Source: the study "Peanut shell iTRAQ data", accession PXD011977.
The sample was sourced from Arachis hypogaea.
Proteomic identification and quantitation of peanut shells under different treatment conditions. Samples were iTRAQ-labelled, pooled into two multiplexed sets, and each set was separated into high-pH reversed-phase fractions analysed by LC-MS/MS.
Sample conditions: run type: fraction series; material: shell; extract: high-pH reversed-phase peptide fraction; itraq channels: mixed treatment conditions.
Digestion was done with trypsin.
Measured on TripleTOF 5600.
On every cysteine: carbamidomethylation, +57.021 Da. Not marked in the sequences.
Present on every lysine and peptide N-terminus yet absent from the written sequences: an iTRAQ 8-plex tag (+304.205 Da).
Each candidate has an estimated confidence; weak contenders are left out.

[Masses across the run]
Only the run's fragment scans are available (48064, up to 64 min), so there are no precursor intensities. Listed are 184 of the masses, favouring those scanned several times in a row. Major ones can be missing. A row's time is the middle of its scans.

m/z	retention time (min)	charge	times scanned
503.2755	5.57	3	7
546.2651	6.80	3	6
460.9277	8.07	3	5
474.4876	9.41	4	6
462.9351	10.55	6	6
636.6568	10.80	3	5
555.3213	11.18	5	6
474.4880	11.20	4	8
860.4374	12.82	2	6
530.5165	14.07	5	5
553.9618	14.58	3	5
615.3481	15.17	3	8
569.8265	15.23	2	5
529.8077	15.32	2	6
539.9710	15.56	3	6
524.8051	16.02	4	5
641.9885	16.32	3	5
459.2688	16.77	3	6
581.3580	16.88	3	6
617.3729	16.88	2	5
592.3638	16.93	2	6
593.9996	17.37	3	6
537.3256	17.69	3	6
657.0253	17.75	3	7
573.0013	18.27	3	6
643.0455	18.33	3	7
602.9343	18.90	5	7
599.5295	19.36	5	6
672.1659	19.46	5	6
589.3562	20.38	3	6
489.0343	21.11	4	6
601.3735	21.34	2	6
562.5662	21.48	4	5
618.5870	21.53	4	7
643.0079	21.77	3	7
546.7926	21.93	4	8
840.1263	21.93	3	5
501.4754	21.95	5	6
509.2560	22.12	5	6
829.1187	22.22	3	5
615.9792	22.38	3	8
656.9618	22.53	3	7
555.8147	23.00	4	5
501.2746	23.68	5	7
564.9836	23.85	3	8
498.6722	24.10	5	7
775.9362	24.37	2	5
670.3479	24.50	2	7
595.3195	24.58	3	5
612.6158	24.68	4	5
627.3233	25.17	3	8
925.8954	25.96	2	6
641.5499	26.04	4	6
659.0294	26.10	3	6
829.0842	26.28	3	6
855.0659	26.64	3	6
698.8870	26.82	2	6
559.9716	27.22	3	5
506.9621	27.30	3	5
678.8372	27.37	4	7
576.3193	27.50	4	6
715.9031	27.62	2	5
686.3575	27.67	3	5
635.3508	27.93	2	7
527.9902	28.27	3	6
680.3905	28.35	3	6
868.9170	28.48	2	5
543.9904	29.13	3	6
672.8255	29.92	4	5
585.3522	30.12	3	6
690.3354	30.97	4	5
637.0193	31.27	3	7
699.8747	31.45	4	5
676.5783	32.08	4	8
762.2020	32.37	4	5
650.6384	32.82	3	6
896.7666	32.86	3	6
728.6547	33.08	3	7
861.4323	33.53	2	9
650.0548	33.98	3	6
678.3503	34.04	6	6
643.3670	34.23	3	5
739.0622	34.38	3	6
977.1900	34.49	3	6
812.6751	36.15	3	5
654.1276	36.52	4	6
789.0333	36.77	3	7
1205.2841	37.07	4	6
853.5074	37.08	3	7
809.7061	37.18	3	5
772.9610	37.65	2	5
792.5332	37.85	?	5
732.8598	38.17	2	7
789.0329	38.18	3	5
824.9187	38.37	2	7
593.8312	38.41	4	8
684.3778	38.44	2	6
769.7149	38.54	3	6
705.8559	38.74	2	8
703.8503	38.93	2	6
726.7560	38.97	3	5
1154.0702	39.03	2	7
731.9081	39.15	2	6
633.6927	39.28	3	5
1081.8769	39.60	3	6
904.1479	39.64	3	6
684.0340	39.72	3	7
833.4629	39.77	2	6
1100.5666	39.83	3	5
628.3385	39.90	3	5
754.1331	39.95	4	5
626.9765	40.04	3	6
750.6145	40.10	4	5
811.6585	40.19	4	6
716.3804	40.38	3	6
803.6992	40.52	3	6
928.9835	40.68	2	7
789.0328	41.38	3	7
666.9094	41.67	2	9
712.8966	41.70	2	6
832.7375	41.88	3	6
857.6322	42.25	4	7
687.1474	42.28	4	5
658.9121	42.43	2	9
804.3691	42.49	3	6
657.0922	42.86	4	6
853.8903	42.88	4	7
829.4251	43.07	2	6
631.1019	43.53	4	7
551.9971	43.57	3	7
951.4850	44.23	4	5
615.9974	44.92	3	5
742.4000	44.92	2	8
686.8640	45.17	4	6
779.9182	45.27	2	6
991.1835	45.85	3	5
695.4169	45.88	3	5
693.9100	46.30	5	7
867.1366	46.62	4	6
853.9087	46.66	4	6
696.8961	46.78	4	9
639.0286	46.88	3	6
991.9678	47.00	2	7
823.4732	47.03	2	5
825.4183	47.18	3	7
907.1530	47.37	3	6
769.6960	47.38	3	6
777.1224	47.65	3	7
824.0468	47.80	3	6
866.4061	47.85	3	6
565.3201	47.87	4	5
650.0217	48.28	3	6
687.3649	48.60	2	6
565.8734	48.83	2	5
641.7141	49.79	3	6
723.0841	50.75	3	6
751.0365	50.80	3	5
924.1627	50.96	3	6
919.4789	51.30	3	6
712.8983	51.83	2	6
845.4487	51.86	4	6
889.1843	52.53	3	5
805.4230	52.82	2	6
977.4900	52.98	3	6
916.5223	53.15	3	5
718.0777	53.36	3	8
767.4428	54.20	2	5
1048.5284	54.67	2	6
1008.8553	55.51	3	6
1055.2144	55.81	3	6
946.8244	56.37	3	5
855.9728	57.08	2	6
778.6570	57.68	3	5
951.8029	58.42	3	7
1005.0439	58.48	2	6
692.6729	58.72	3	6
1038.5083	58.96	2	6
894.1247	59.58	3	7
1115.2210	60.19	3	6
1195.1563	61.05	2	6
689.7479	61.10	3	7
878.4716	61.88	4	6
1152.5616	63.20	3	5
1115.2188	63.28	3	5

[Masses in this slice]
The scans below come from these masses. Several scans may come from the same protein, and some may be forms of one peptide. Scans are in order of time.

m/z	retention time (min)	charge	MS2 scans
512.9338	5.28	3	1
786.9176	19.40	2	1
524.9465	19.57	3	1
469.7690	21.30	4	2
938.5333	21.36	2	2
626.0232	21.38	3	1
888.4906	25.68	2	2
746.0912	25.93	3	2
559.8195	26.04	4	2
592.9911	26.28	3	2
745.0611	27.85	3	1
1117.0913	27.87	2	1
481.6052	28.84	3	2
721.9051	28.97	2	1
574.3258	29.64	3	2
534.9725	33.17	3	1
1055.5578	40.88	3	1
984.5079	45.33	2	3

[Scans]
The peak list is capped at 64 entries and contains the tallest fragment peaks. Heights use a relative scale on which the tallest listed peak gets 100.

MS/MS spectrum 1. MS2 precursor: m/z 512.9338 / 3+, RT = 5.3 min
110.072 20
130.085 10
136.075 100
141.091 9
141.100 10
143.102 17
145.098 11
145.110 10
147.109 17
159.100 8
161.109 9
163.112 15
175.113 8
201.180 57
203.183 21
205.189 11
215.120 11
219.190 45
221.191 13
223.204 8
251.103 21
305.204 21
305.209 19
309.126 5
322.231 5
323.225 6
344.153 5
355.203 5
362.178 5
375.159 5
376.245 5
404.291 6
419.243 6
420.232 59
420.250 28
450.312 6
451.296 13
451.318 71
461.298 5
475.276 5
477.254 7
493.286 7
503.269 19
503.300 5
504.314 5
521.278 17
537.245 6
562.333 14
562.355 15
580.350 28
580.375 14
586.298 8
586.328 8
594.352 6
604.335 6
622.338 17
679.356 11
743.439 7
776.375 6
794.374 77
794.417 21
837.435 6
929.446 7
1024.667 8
Fragment ions: 451.318: y1 +K, 580.350: y2 +E, 420.232: b1 +D, 521.278: b2 +T, 622.338: b3 +T, 679.356: b4 +G, 794.374: b5 +D, 562.355: y2-H2O, 503.269: b2-H2O, 604.335: b3-H2O, 776.375: b5-H2O, 493.286: a2, 136.075: Imm-Y, 305.209: whole tag
Rank 1: DTTGDYEK [0.99]
From: Annexin (Ahy_A07g035392, A0A445CDT0)

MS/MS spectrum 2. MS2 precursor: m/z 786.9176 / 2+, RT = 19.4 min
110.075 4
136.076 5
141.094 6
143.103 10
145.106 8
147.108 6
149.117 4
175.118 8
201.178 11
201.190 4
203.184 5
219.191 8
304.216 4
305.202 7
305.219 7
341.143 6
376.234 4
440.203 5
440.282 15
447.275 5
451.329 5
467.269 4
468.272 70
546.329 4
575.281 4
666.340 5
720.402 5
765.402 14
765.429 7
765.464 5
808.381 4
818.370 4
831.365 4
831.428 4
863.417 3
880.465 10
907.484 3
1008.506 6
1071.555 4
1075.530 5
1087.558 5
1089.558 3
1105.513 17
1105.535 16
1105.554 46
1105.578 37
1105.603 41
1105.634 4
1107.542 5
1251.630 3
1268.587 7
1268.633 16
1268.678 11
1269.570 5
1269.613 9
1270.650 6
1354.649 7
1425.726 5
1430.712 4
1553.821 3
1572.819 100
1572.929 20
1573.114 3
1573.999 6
Fragment ions: 175.118: y1 +R, 765.429: y6, 880.465: y7 +D, 1008.506: y8 +Q, 1105.554: y9 +P, 468.272: b1 +Y, 907.484: b5, 863.417: y7-NH3, 1087.558: y9-H2O, 1268.633: b8-NH3, 440.282: a1, 1572.819: parent, 341.143: int. PQD, 136.076: Imm-Y
Rank 1: YPQDVYSQIR [0.98]
From: Heat shock 70 kDa protein 17 (Ahy_B04g069022, A0A444ZBH3)

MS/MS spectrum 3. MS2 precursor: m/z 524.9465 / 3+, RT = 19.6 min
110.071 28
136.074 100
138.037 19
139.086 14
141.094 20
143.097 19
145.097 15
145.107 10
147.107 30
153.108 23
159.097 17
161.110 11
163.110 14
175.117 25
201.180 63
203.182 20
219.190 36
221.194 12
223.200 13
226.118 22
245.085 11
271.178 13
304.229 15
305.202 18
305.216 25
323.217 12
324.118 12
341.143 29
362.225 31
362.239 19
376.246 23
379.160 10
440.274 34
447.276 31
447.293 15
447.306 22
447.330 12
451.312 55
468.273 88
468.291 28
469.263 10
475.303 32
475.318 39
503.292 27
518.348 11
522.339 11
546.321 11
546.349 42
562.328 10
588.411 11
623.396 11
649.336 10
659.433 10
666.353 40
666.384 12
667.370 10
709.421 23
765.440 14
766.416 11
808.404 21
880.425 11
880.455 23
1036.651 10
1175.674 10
Same neutral mass as scan 2, in a different charge state and at about the same time. Recurring here: that scan's b1, y1, y6 and y7.
Fragment ions: 175.117: y1 +R, 503.292: y4 +SQI, 666.353: y5 +Y, 765.440: y6 +V, 880.455: y7 +D, 468.273: b1 +Y, 808.404: b4 +PQD, 271.178: y2-NH3, 649.336: y5-NH3, 440.274: a1, 341.143: int. PQD, 379.160: int. YSQ, 136.074: Imm-Y
Rank 1: YPQDVYSQIR [0.99]
From: Heat shock 70 kDa protein 17 (Ahy_B04g069022, A0A444ZBH3)

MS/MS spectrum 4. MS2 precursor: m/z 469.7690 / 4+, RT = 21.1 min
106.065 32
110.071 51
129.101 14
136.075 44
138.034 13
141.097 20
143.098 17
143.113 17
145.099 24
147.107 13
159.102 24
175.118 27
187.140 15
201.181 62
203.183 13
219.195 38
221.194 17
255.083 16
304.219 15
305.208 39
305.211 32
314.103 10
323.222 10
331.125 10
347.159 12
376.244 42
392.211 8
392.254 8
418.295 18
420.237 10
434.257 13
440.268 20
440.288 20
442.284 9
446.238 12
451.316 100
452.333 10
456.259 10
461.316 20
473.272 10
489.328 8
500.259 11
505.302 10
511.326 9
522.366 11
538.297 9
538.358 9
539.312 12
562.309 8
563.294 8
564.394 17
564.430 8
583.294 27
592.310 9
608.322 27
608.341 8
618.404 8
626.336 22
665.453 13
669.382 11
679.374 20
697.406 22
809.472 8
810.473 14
Fragment ions: 451.316: y1 +K, 564.394: y2 +I, 665.453: y3 +T, 669.382: y10++, 539.312: b2 +YA, 626.336: b3 +S, 810.473: b5 +AL, 608.341: b3-H2O, 679.374: b4-H2O, 440.288: a1, 511.326: a2, 331.125: int. TND, 136.075: Imm-Y, 305.211: whole tag
Rank 1: YASALTNDATIK [0.98]
From: Protein SIEVE ELEMENT OCCLUSION B (Ahy_A09g043248, A0A445BHW9)

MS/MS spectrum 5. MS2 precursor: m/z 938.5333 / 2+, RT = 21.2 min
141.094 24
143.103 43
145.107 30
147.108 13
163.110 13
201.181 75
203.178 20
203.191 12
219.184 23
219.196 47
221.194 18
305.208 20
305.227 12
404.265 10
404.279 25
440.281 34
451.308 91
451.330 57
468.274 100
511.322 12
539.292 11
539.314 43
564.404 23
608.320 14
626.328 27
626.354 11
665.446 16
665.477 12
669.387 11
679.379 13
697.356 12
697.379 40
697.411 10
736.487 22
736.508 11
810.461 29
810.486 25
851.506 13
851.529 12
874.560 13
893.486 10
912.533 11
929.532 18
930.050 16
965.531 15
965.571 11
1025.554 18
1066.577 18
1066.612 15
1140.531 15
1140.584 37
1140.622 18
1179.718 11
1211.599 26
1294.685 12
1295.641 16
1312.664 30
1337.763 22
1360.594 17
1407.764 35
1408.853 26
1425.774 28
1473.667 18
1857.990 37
The same neutral mass as scan 4, at another charge and at about the same time. The peaks in common include that scan's b2, b5, y2, y3 and y10++.
Fragment ions: 564.404: y2 +IK, 665.446: y3 +T, 736.487: y4 +A, 851.506: y5 +D, 965.571: y6 +N, 1066.612: y7 +T, 1337.763: y10 +SAL, 669.387: y10++, 468.274: b1 +Y, 539.314: b2 +A, 626.354: b3 +S, 697.379: b4 +A, 810.461: b5 +L, 1025.554: b7 +TN, 1140.584: b8 +D, 1211.599: b9 +A, 1312.664: b10 +T, 1425.774: b11 +I, 679.379: b4-H2O, 893.486: b6-H2O, 1295.641: b10-NH3, 1407.764: b11-H2O, 440.281: a1, 511.322: a2, 929.532: parent-H2O++
Rank 1: YASALTNDATIK [0.99]
From: Protein SIEVE ELEMENT OCCLUSION B (Ahy_A09g043248, A0A445BHW9)

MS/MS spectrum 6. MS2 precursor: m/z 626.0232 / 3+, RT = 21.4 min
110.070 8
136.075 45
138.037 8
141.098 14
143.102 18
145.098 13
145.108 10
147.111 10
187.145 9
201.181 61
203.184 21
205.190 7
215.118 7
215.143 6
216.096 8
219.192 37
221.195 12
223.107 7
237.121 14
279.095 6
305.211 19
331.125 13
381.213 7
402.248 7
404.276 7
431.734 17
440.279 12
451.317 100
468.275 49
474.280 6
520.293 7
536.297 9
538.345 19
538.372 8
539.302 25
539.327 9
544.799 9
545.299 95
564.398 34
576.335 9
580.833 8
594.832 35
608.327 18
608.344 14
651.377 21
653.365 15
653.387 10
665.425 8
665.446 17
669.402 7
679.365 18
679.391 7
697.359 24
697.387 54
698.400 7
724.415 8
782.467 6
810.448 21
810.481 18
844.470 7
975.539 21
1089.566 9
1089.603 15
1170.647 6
The same neutral mass as scan 4, in a different charge state and at about the same time. Shared peaks include scan 4's b5, y1, y2 and y3.
Fragment ions: 451.317: y1 +K, 564.398: y2 +I, 665.446: y3 +T, 468.275: b1 +Y, 697.387: b4 +ASA, 810.481: b5 +L, 474.280: y6-H2O++, 608.327: b3-H2O, 679.365: b4-H2O, 440.279: a1, 782.467: a5, 331.125: int. TND, 136.075: Imm-Y, 305.211: whole tag
Rank 1: YASALTNDATIK [0.99]
From: Protein SIEVE ELEMENT OCCLUSION B (Ahy_A09g043248, A0A445BHW9)

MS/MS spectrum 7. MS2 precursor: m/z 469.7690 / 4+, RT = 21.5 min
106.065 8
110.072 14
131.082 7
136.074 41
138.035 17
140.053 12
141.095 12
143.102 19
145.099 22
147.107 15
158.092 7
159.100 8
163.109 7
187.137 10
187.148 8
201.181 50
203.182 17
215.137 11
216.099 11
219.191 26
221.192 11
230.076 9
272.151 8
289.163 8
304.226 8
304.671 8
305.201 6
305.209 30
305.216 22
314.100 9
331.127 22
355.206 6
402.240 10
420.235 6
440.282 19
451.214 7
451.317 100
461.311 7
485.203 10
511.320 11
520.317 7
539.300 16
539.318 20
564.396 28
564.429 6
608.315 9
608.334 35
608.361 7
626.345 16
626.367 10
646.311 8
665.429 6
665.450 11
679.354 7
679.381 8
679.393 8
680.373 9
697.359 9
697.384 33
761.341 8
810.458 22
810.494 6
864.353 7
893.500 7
Same precursor as scan 4 and at about the same time. Shared peaks include that scan's b2, b3, b5, y1, y2 and y3.
Fragment ions: 451.317: y1 +K, 564.396: y2 +I, 665.450: y3 +T, 539.318: b2 +YA, 626.345: b3 +S, 697.384: b4 +A, 810.458: b5 +L, 608.334: b3-H2O, 679.381: b4-H2O, 893.500: b6-H2O, 440.282: a1, 511.320: a2, 331.127: int. TND, 136.074: Imm-Y
Rank 1: YASALTNDATIK [0.99]
From: Protein SIEVE ELEMENT OCCLUSION B (Ahy_A09g043248, A0A445BHW9)

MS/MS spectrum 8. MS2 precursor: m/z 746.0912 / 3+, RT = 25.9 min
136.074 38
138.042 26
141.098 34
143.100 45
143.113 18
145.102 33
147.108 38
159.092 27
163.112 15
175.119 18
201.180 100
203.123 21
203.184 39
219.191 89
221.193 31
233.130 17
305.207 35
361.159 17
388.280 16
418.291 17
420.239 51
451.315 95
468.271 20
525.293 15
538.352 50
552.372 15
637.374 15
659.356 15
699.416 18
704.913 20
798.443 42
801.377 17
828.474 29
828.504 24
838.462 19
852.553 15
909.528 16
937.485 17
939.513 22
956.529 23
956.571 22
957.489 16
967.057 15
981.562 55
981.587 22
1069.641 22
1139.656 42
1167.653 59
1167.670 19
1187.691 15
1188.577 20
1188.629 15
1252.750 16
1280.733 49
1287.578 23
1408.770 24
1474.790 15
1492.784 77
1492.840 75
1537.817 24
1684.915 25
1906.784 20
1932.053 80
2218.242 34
Fragment ions: 451.315: y1 +K, 552.372: y2 +T, 828.474: y4 +EF, 956.529: y5 +Q, 1069.641: y6 +I, 420.239: b1 +D, 852.553: b2 +K, 981.587: b3 +E, 1167.670: b4 +W, 1280.733: b5 +I, 704.913: b6++ +Q, 1537.817: b7 +E, 1684.915: b8 +F, 939.513: y5-NH3, 1252.750: a5, 159.092: Imm-W
Rank 1: DKEWIQEFTK [0.99]
From: Protein SIEVE ELEMENT OCCLUSION B (Ahy_A09g043248, A0A445BHW9)

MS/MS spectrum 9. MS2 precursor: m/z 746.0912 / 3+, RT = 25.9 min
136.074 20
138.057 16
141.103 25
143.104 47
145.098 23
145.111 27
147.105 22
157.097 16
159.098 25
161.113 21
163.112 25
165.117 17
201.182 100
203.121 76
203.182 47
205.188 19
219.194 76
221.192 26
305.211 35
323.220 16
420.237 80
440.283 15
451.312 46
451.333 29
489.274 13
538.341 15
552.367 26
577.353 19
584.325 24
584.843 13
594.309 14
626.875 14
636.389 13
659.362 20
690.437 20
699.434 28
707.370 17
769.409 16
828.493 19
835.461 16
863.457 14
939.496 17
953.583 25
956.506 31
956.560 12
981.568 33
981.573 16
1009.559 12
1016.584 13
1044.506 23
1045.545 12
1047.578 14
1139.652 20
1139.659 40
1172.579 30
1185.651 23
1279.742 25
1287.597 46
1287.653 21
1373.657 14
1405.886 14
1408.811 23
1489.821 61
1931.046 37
Same precursor as scan 8 and at about the same time. Shared peaks include scan 8's b1, b3, y1, y2 and y4.
Fragment ions: 451.312: y1 +K, 552.367: y2 +T, 699.434: y3 +F, 828.493: y4 +E, 420.237: b1 +D, 981.573: b3 +KE, 584.325: b4++ +W, 1408.811: b6 +IQ, 939.496: y5-NH3, 953.583: a3, 305.211: whole tag
Rank 1: DKEWIQEFTK [0.99]
From: Protein SIEVE ELEMENT OCCLUSION B (Ahy_A09g043248, A0A445BHW9)

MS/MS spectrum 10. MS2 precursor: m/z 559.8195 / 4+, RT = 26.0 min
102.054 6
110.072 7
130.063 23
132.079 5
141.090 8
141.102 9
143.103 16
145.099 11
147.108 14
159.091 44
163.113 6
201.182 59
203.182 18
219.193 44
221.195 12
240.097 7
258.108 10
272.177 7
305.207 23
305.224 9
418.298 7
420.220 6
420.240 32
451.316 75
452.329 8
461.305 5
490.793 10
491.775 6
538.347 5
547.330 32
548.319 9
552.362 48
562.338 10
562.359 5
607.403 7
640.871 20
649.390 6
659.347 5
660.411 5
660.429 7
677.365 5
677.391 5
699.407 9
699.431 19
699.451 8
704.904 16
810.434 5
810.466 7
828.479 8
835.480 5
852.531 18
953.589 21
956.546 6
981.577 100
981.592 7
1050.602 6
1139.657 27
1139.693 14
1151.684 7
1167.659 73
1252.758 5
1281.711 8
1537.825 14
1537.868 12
Same neutral mass as scan 8, at another charge and at about the same time. Recurring here: scan 8's b1, b3, b4, b6++, y1, y2, y4 and y5.
Fragment ions: 451.316: y1 +K, 552.362: y2 +T, 699.431: y3 +F, 828.479: y4 +E, 956.546: y5 +Q, 420.240: b1 +D, 852.531: b2 +K, 981.577: b3 +E, 1167.659: b4 +W, 640.871: b5++ +I, 704.904: b6++ +Q, 1537.868: b7 +E, 810.466: y4-H2O, 953.589: a3, 1139.657: a4, 240.097: int. QE-H2O, 258.108: int. QE, 102.054: Imm-E, 159.091: Imm-W
Rank 1: DKEWIQEFTK [0.99]
From: Protein SIEVE ELEMENT OCCLUSION B (Ahy_A09g043248, A0A445BHW9)

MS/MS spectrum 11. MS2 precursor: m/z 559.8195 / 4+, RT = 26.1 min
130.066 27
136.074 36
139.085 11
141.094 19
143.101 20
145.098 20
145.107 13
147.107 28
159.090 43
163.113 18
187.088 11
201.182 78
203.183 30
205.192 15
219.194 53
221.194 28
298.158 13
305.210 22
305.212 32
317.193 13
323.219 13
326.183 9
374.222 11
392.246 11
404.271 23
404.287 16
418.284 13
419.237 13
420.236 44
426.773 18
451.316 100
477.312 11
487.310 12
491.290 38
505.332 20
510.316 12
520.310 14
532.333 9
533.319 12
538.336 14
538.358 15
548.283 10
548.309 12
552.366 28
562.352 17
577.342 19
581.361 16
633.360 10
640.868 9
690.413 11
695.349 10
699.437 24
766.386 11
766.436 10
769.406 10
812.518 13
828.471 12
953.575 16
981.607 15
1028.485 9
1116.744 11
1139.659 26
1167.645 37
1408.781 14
Same precursor as scan 10 and at about the same time. The peaks in common include that scan's b1, b4, b5++, y1, y2, y3 and y4.
Fragment ions: 451.316: y1 +K, 552.366: y2 +T, 699.437: y3 +F, 828.471: y4 +E, 420.236: b1 +D, 426.773: b2++ +K, 491.290: b3++ +E, 1167.645: b4 +W, 640.868: b5++ +I, 1408.781: b6 +Q, 769.406: b7++ +E, 392.246: a1, 953.575: a3, 1139.659: a4, 159.090: Imm-W, 305.210: whole tag
Rank 1: DKEWIQEFTK [0.99]
From: Protein SIEVE ELEMENT OCCLUSION B (Ahy_A09g043248, A0A445BHW9)

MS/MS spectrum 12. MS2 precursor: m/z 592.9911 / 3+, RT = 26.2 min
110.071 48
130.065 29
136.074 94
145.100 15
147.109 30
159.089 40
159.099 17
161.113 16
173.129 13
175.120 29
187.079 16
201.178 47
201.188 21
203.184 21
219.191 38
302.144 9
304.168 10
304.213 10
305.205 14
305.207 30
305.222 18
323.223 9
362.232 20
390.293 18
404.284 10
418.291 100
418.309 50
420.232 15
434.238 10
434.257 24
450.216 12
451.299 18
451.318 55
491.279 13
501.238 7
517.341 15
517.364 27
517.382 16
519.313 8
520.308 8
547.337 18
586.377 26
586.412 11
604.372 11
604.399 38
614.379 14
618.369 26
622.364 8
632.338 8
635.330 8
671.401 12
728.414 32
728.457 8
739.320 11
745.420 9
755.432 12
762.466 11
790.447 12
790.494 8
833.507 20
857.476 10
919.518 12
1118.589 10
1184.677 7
Fragment ions: 451.318: y1 +K, 614.379: y2 +Y, 671.401: y3 +G, 728.414: y4 +G, 857.476: y5 +E, 418.291: b1 +L, 517.364: b2 +V, 604.399: b3 +S, 919.518: b5 +WE, 420.232: y5-H2O++, 136.074: Imm-Y, 159.089: Imm-W
Rank 1: LVSWEEGGYK as its M+1 isotope [0.90]
From: AMP-dependent synthetase/ligase domain-containing protein (Ahy_A09g045562, A0A445BMM9)

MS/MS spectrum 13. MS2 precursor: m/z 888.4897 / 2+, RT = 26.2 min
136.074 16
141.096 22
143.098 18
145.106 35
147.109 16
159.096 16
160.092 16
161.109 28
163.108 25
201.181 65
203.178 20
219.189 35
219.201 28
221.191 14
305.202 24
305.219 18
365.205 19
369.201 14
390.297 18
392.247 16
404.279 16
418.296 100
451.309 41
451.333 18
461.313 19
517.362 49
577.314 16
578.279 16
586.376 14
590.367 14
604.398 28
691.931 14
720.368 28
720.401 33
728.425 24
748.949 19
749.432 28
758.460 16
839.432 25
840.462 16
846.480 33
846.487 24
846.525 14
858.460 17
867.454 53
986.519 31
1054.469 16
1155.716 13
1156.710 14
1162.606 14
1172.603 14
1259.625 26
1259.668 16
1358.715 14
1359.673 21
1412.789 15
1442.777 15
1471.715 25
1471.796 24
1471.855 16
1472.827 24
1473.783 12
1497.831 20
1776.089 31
Fragment ions: 451.309: y1 +K, 728.425: y4 +GGY, 986.519: y6 +EE, 1172.603: y7 +W, 1259.625: y8 +S, 1358.715: y9 +V, 418.296: b1 +L, 517.362: b2 +V, 604.398: b3 +S, 1162.606: b8, 578.279: y7-NH3++, 586.376: b3-H2O, 390.297: a1, 136.074: Imm-Y
Rank 1: LVSWEEGGYK [0.99]
From: AMP-dependent synthetase/ligase domain-containing protein (Ahy_A09g045562, A0A445BMM9)

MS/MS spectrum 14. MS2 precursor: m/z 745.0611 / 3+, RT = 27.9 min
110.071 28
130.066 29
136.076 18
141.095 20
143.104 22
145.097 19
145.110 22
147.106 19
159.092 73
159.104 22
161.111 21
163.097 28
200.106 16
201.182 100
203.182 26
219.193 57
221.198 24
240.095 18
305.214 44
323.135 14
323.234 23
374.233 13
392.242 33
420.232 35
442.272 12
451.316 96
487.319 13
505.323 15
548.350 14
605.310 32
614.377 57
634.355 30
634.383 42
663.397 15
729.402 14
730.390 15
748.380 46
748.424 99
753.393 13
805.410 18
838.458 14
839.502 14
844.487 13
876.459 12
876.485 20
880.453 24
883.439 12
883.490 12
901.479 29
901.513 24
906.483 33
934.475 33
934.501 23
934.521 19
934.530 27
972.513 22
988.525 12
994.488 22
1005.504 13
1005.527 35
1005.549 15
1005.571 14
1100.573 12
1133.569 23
Fragment ions: 451.316: y1 +K, 614.377: y2 +Y, 844.487: y4 +TE, 901.479: y5 +G, 972.513: y6 +A, 1100.573: y7 +Q, 392.242: b1 +S, 505.323: b2 +L, 634.383: b3 +E, 748.424: b4 +N, 934.501: b5 +W, 1005.527: b6 +A, 1133.569: b7 +Q, 883.490: y5-H2O, 487.319: b2-H2O, 730.390: b4-H2O, 136.076: Imm-Y, 159.092: Imm-W
Rank 1: SLENWAQQAGTEYK [0.99]
From: AMP-dependent synthetase/ligase domain-containing protein (Ahy_A09g045562, A0A445BMM9)

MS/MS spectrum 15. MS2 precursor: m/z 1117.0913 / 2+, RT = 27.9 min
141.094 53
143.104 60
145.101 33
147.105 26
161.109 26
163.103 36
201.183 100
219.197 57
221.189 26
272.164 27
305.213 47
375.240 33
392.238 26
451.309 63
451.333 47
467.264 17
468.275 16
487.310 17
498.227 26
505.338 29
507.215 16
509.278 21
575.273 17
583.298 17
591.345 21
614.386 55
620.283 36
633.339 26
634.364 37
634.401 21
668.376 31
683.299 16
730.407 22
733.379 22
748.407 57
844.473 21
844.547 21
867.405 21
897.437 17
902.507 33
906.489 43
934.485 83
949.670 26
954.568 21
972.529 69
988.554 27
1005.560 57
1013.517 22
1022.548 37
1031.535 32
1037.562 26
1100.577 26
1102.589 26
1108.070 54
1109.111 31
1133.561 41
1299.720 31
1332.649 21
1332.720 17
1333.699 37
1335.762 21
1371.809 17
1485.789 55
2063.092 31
Same neutral mass as scan 14, in a different charge state and at about the same time. The peaks in common include that scan's b4, b5, b7, y1, y2, y4, y6 and y7.
Fragment ions: 451.309: y1 +K, 614.386: y2 +Y, 844.473: y4 +TE, 972.529: y6 +AG, 1100.577: y7 +Q, 1485.789: y10 +WAQ, 392.238: b1 +S, 505.338: b2 +L, 634.364: b3 +E, 748.407: b4 +N, 934.485: b5 +W, 1133.561: b7 +AQ, 487.310: b2-H2O, 730.407: b4-H2O, 906.489: a5, 1108.070: parent-H2O++, 305.213: whole tag
Rank 1: SLENWAQQAGTEYK [0.99]
From: AMP-dependent synthetase/ligase domain-containing protein (Ahy_A09g045562, A0A445BMM9)

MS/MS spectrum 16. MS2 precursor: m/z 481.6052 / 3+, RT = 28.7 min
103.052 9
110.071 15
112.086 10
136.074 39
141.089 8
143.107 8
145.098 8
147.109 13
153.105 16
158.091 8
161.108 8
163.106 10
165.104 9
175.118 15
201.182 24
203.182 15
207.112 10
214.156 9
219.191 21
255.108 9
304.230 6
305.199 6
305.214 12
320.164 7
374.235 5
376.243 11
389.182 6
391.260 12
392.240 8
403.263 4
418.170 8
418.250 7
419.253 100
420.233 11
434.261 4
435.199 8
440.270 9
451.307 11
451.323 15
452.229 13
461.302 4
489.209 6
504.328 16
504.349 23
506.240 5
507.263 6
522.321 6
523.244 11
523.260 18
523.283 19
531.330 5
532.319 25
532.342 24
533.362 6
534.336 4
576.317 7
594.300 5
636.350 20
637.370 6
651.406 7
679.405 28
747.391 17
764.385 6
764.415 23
Fragment ions: 175.118: y1 +R, 452.229: y3 +YN, 523.260: y4 +A, 636.350: y5 +I, 764.415: y6 +Q, 419.253: b1 +N, 532.342: b2 +L, 679.405: b3 +F, 158.091: y1-NH3, 435.199: y3-NH3, 506.240: y4-NH3, 747.391: y6-NH3, 391.260: a1, 504.349: a2, 651.406: a3, 112.086: Imm-R-NH3, 136.074: Imm-Y, 305.214: whole tag
Rank 1: NLFQIAYNR [0.99]
From: AMP-dependent synthetase/ligase domain-containing protein (Ahy_A09g045562, A0A445BMM9)

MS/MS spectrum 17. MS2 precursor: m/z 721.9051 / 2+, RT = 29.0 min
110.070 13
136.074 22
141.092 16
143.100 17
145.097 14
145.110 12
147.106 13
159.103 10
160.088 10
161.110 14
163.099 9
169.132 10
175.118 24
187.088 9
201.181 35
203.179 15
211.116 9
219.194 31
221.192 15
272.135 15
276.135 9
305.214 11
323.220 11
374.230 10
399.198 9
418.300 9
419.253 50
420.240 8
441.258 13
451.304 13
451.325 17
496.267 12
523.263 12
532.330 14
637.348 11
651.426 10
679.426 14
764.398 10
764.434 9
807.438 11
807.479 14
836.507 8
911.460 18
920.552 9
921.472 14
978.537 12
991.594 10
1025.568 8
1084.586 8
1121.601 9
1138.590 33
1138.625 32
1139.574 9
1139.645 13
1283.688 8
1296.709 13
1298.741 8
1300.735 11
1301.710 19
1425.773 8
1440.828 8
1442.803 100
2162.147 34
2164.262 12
The same neutral mass as scan 16, at another charge and at about the same time. The peaks in common include that scan's b1, b2, y1, y4 and y6.
Fragment ions: 175.118: y1 +R, 523.263: y4 +AYN, 764.398: y6 +QI, 911.460: y7 +F, 419.253: b1 +N, 532.330: b2 +L, 807.479: b4 +FQ, 920.552: b5 +I, 991.594: b6 +A, 272.135: y2-NH3, 651.426: a3, 1442.803: parent, 136.074: Imm-Y, 305.214: whole tag
Rank 1: NLFQIAYNR [0.99]
From: AMP-dependent synthetase/ligase domain-containing protein (Ahy_A09g045562, A0A445BMM9)

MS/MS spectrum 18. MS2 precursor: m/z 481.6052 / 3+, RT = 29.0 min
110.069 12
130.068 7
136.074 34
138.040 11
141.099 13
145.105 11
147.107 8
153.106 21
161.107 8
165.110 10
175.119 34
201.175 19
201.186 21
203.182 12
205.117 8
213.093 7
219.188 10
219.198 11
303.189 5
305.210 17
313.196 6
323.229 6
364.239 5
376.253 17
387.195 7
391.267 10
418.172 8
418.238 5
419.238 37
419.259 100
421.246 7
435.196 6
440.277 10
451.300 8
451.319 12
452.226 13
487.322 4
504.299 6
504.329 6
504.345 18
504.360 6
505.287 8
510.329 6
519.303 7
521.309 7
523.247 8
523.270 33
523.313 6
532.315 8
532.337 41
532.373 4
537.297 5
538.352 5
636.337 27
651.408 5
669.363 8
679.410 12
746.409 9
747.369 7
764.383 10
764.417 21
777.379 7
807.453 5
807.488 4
The same precursor as scan 16 and at about the same time. Recurring here: scan 16's b1, b2, b3, y1, y3, y4, y5 and y6.
Fragment ions: 175.119: y1 +R, 452.226: y3 +YN, 523.270: y4 +A, 636.337: y5 +I, 764.417: y6 +Q, 419.259: b1 +N, 532.337: b2 +L, 679.410: b3 +F, 807.453: b4 +Q, 435.196: y3-NH3, 747.369: y6-NH3, 391.267: a1, 504.345: a2, 651.408: a3, 136.074: Imm-Y
Rank 1: NLFQIAYNR [0.99]
From: AMP-dependent synthetase/ligase domain-containing protein (Ahy_A09g045562, A0A445BMM9)

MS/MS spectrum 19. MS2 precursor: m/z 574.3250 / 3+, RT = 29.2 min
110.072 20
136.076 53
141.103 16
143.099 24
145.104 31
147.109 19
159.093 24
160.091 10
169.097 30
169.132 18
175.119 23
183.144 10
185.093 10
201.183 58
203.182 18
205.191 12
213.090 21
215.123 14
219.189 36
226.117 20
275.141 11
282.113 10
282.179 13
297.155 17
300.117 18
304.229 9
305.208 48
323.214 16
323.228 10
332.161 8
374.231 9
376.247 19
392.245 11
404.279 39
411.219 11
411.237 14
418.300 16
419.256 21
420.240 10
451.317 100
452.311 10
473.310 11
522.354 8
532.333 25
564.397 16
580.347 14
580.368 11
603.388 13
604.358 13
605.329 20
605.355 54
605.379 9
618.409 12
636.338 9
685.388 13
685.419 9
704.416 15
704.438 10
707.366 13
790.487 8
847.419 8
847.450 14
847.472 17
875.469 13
Fragment ions: 451.317: y1 +K, 564.397: y2 +I, 419.256: b1 +N, 532.333: b2 +L, 603.388: b3 +A, 847.450: b5 +ED, 136.076: Imm-Y
Rank 1: NLAEDFYIK [0.98]
From: alpha-L-fucosidase (Ahy_B09g100180, A0A444XW40)

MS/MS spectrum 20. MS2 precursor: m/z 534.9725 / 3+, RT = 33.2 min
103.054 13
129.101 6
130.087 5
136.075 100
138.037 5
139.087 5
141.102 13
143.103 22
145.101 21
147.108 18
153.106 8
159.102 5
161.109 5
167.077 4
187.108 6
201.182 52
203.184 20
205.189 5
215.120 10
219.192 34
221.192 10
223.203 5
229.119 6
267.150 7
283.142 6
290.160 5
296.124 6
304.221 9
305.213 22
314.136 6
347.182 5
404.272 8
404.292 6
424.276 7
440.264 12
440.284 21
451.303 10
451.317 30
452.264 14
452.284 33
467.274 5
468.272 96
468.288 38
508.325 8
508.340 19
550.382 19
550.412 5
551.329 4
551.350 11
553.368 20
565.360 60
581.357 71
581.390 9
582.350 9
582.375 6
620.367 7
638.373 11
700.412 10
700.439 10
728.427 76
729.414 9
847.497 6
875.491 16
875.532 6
Fragment ions: 451.317: y1 +K, 508.340: y2 +G, 565.360: y3 +G, 468.272: b1 +Y, 581.357: b2 +I, 728.427: b3 +F, 875.491: b4 +F, 440.284: a1, 553.368: a2, 700.439: a3, 847.497: a4, 136.075: Imm-Y, 305.213: whole tag
Rank 1: YIFFYGGK [0.99]
From: Protein SIEVE ELEMENT OCCLUSION B (Ahy_A09g043248, A0A445BHW9)

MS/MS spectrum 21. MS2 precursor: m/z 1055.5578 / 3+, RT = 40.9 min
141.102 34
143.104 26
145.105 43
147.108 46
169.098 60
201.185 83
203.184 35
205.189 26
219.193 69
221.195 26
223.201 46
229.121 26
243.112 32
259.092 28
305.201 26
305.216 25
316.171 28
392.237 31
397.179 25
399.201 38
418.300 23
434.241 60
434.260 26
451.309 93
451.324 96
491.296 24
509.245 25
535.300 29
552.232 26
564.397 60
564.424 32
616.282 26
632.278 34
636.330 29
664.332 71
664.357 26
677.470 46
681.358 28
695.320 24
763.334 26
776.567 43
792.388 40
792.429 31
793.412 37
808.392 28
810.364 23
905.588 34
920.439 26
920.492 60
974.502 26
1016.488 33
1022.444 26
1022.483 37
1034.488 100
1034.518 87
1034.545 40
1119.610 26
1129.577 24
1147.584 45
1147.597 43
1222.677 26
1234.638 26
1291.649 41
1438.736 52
Fragment ions: 451.324: y1 +K, 564.397: y2 +L, 776.567: y4 +VL, 905.588: y5 +E, 434.260: b1 +E, 535.300: b2 +T, 664.357: b3 +E, 1034.518: b6 +QQN, 1147.584: b7 +I, 1234.638: b8 +S, 1291.649: b9 +G, 1438.736: b10 +F, 1016.488: b6-H2O, 1129.577: b7-H2O, 1119.610: a7, 316.171: int. PAF, 305.216: whole tag
Rank 1: ETEQQNISGFSTPAFTSEEVLLK as its M+1 isotope [0.99]
From: Heat shock 70 kDa protein 17 (Ahy_B04g069022, A0A444ZBH3)

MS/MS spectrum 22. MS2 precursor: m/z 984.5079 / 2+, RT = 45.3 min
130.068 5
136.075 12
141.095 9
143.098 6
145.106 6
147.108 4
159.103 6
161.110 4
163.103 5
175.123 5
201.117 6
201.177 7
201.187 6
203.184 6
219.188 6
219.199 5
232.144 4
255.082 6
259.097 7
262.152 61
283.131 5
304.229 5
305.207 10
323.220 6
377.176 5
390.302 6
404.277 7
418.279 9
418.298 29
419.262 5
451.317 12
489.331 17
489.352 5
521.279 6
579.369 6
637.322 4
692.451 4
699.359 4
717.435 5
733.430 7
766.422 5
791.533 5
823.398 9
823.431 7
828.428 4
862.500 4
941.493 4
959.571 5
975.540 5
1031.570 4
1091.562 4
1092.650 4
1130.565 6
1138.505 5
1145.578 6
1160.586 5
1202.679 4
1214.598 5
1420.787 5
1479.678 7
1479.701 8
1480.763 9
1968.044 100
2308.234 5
Fragment ions: 262.152: y2 +SR, 377.176: y3 +N(+0.98), 637.322: y5 +LF, 823.398: y7 +GE, 1138.505: y10 +EAD, 1479.678: y13 +PML, 418.298: b1 +I, 489.331: b2 +A, 717.435: b4 +PM, 959.571: b6 +LE, 390.302: a1
Rank 1: IAPMLEADGELFN(+0.98)SR [0.99]
From: 5'-nucleotidase domain-containing protein (Ahy_A01g000554, A0A445EKR7)

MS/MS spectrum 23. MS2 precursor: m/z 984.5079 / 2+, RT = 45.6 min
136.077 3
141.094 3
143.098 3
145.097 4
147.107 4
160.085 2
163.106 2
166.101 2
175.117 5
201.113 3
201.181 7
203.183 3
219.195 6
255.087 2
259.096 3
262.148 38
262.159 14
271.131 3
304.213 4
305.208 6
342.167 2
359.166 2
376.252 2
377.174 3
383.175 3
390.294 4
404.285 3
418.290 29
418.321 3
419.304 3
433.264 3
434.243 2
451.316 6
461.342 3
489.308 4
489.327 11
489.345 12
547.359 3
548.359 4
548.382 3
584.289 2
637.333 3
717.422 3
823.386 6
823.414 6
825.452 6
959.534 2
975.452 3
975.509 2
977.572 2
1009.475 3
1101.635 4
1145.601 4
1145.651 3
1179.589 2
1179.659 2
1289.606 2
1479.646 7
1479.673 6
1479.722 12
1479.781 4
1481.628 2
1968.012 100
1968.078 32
The same precursor as scan 22 and at about the same time. Shared peaks include scan 22's b1, b2, b4, y2, y3, y5, y7 and y13.
Fragment ions: 175.117: y1 +R, 262.148: y2 +S, 377.174: y3 +N(+0.98), 637.333: y5 +LF, 823.386: y7 +GE, 1009.475: y9 +AD, 1479.673: y13, 418.290: b1 +I, 489.327: b2 +A, 717.422: b4 +PM, 959.534: b6 +LE, 1145.601: b8 +AD, 359.166: y3-H2O, 390.294: a1, 461.342: a2, 975.509: parent-H2O++, 305.208: whole tag
Rank 1: IAPMLEADGELFN(+0.98)SR [0.99]
From: 5'-nucleotidase domain-containing protein (Ahy_A01g000554, A0A445EKR7)

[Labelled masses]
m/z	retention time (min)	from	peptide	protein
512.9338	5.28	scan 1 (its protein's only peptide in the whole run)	DTTGDYEK	Annexin (A0A445CDT0) (rests on one peptide)
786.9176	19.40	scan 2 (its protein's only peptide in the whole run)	YPQDVYSQIR	Heat shock 70 kDa protein 17 (A0A444ZBH3) (rests on one peptide)
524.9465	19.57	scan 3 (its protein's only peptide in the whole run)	YPQDVYSQIR	Heat shock 70 kDa protein 17 (A0A444ZBH3) (rests on one peptide)
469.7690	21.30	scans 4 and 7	YASALTNDATIK	Protein SIEVE ELEMENT OCCLUSION B (A0A445BHW9)
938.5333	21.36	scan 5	YASALTNDATIK	Protein SIEVE ELEMENT OCCLUSION B (A0A445BHW9)
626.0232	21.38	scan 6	YASALTNDATIK	Protein SIEVE ELEMENT OCCLUSION B (A0A445BHW9)
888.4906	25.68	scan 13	LVSWEEGGYK	AMP-dependent synthetase/ligase domain-containing protein (A0A445BMM9)
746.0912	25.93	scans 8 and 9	DKEWIQEFTK	Protein SIEVE ELEMENT OCCLUSION B (A0A445BHW9)
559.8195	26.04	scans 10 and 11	DKEWIQEFTK	Protein SIEVE ELEMENT OCCLUSION B (A0A445BHW9)
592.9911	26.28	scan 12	LVSWEEGGYK as its M+1 isotope	AMP-dependent synthetase/ligase domain-containing protein (A0A445BMM9)
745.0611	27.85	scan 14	SLENWAQQAGTEYK	AMP-dependent synthetase/ligase domain-containing protein (A0A445BMM9)
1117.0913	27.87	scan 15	SLENWAQQAGTEYK	AMP-dependent synthetase/ligase domain-containing protein (A0A445BMM9)
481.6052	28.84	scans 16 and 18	NLFQIAYNR	AMP-dependent synthetase/ligase domain-containing protein (A0A445BMM9)
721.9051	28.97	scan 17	NLFQIAYNR	AMP-dependent synthetase/ligase domain-containing protein (A0A445BMM9)
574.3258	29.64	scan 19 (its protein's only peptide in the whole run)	NLAEDFYIK	alpha-L-fucosidase (A0A444XW40) (rests on one peptide)
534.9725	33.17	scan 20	YIFFYGGK	Protein SIEVE ELEMENT OCCLUSION B (A0A445BHW9)
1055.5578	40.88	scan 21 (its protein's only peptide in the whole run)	ETEQQNISGFSTPAFTSEEVLLK as its M+1 isotope	Heat shock 70 kDa protein 17 (A0A444ZBH3) (rests on one peptide)
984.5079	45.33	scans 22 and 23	IAPMLEADGELFN(+0.98)SR	5'-nucleotidase domain-containing protein (A0A445EKR7)

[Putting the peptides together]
- Scans 2, 3 and 21: 2 peptides of Heat shock 70 kDa protein 17 (Ahy_B04g069022, A0A444ZBH3). These scans cover residues 87-96 and 796-818 of its 901 residues.
- Scans 4, 5, 6, 7, 8, 9, 10, 11 and 20: 3 peptides of Protein SIEVE ELEMENT OCCLUSION B (Ahy_A09g043248, A0A445BHW9). These scans cover residues 484-513 of its 671 residues.
- Scans 12, 13, 14, 15, 16, 17 and 18: 3 peptides of AMP-dependent synthetase/ligase domain-containing protein (Ahy_A09g045562, A0A445BMM9). These scans cover residues 406-414, 513-522 and 636-649 of its 736 residues.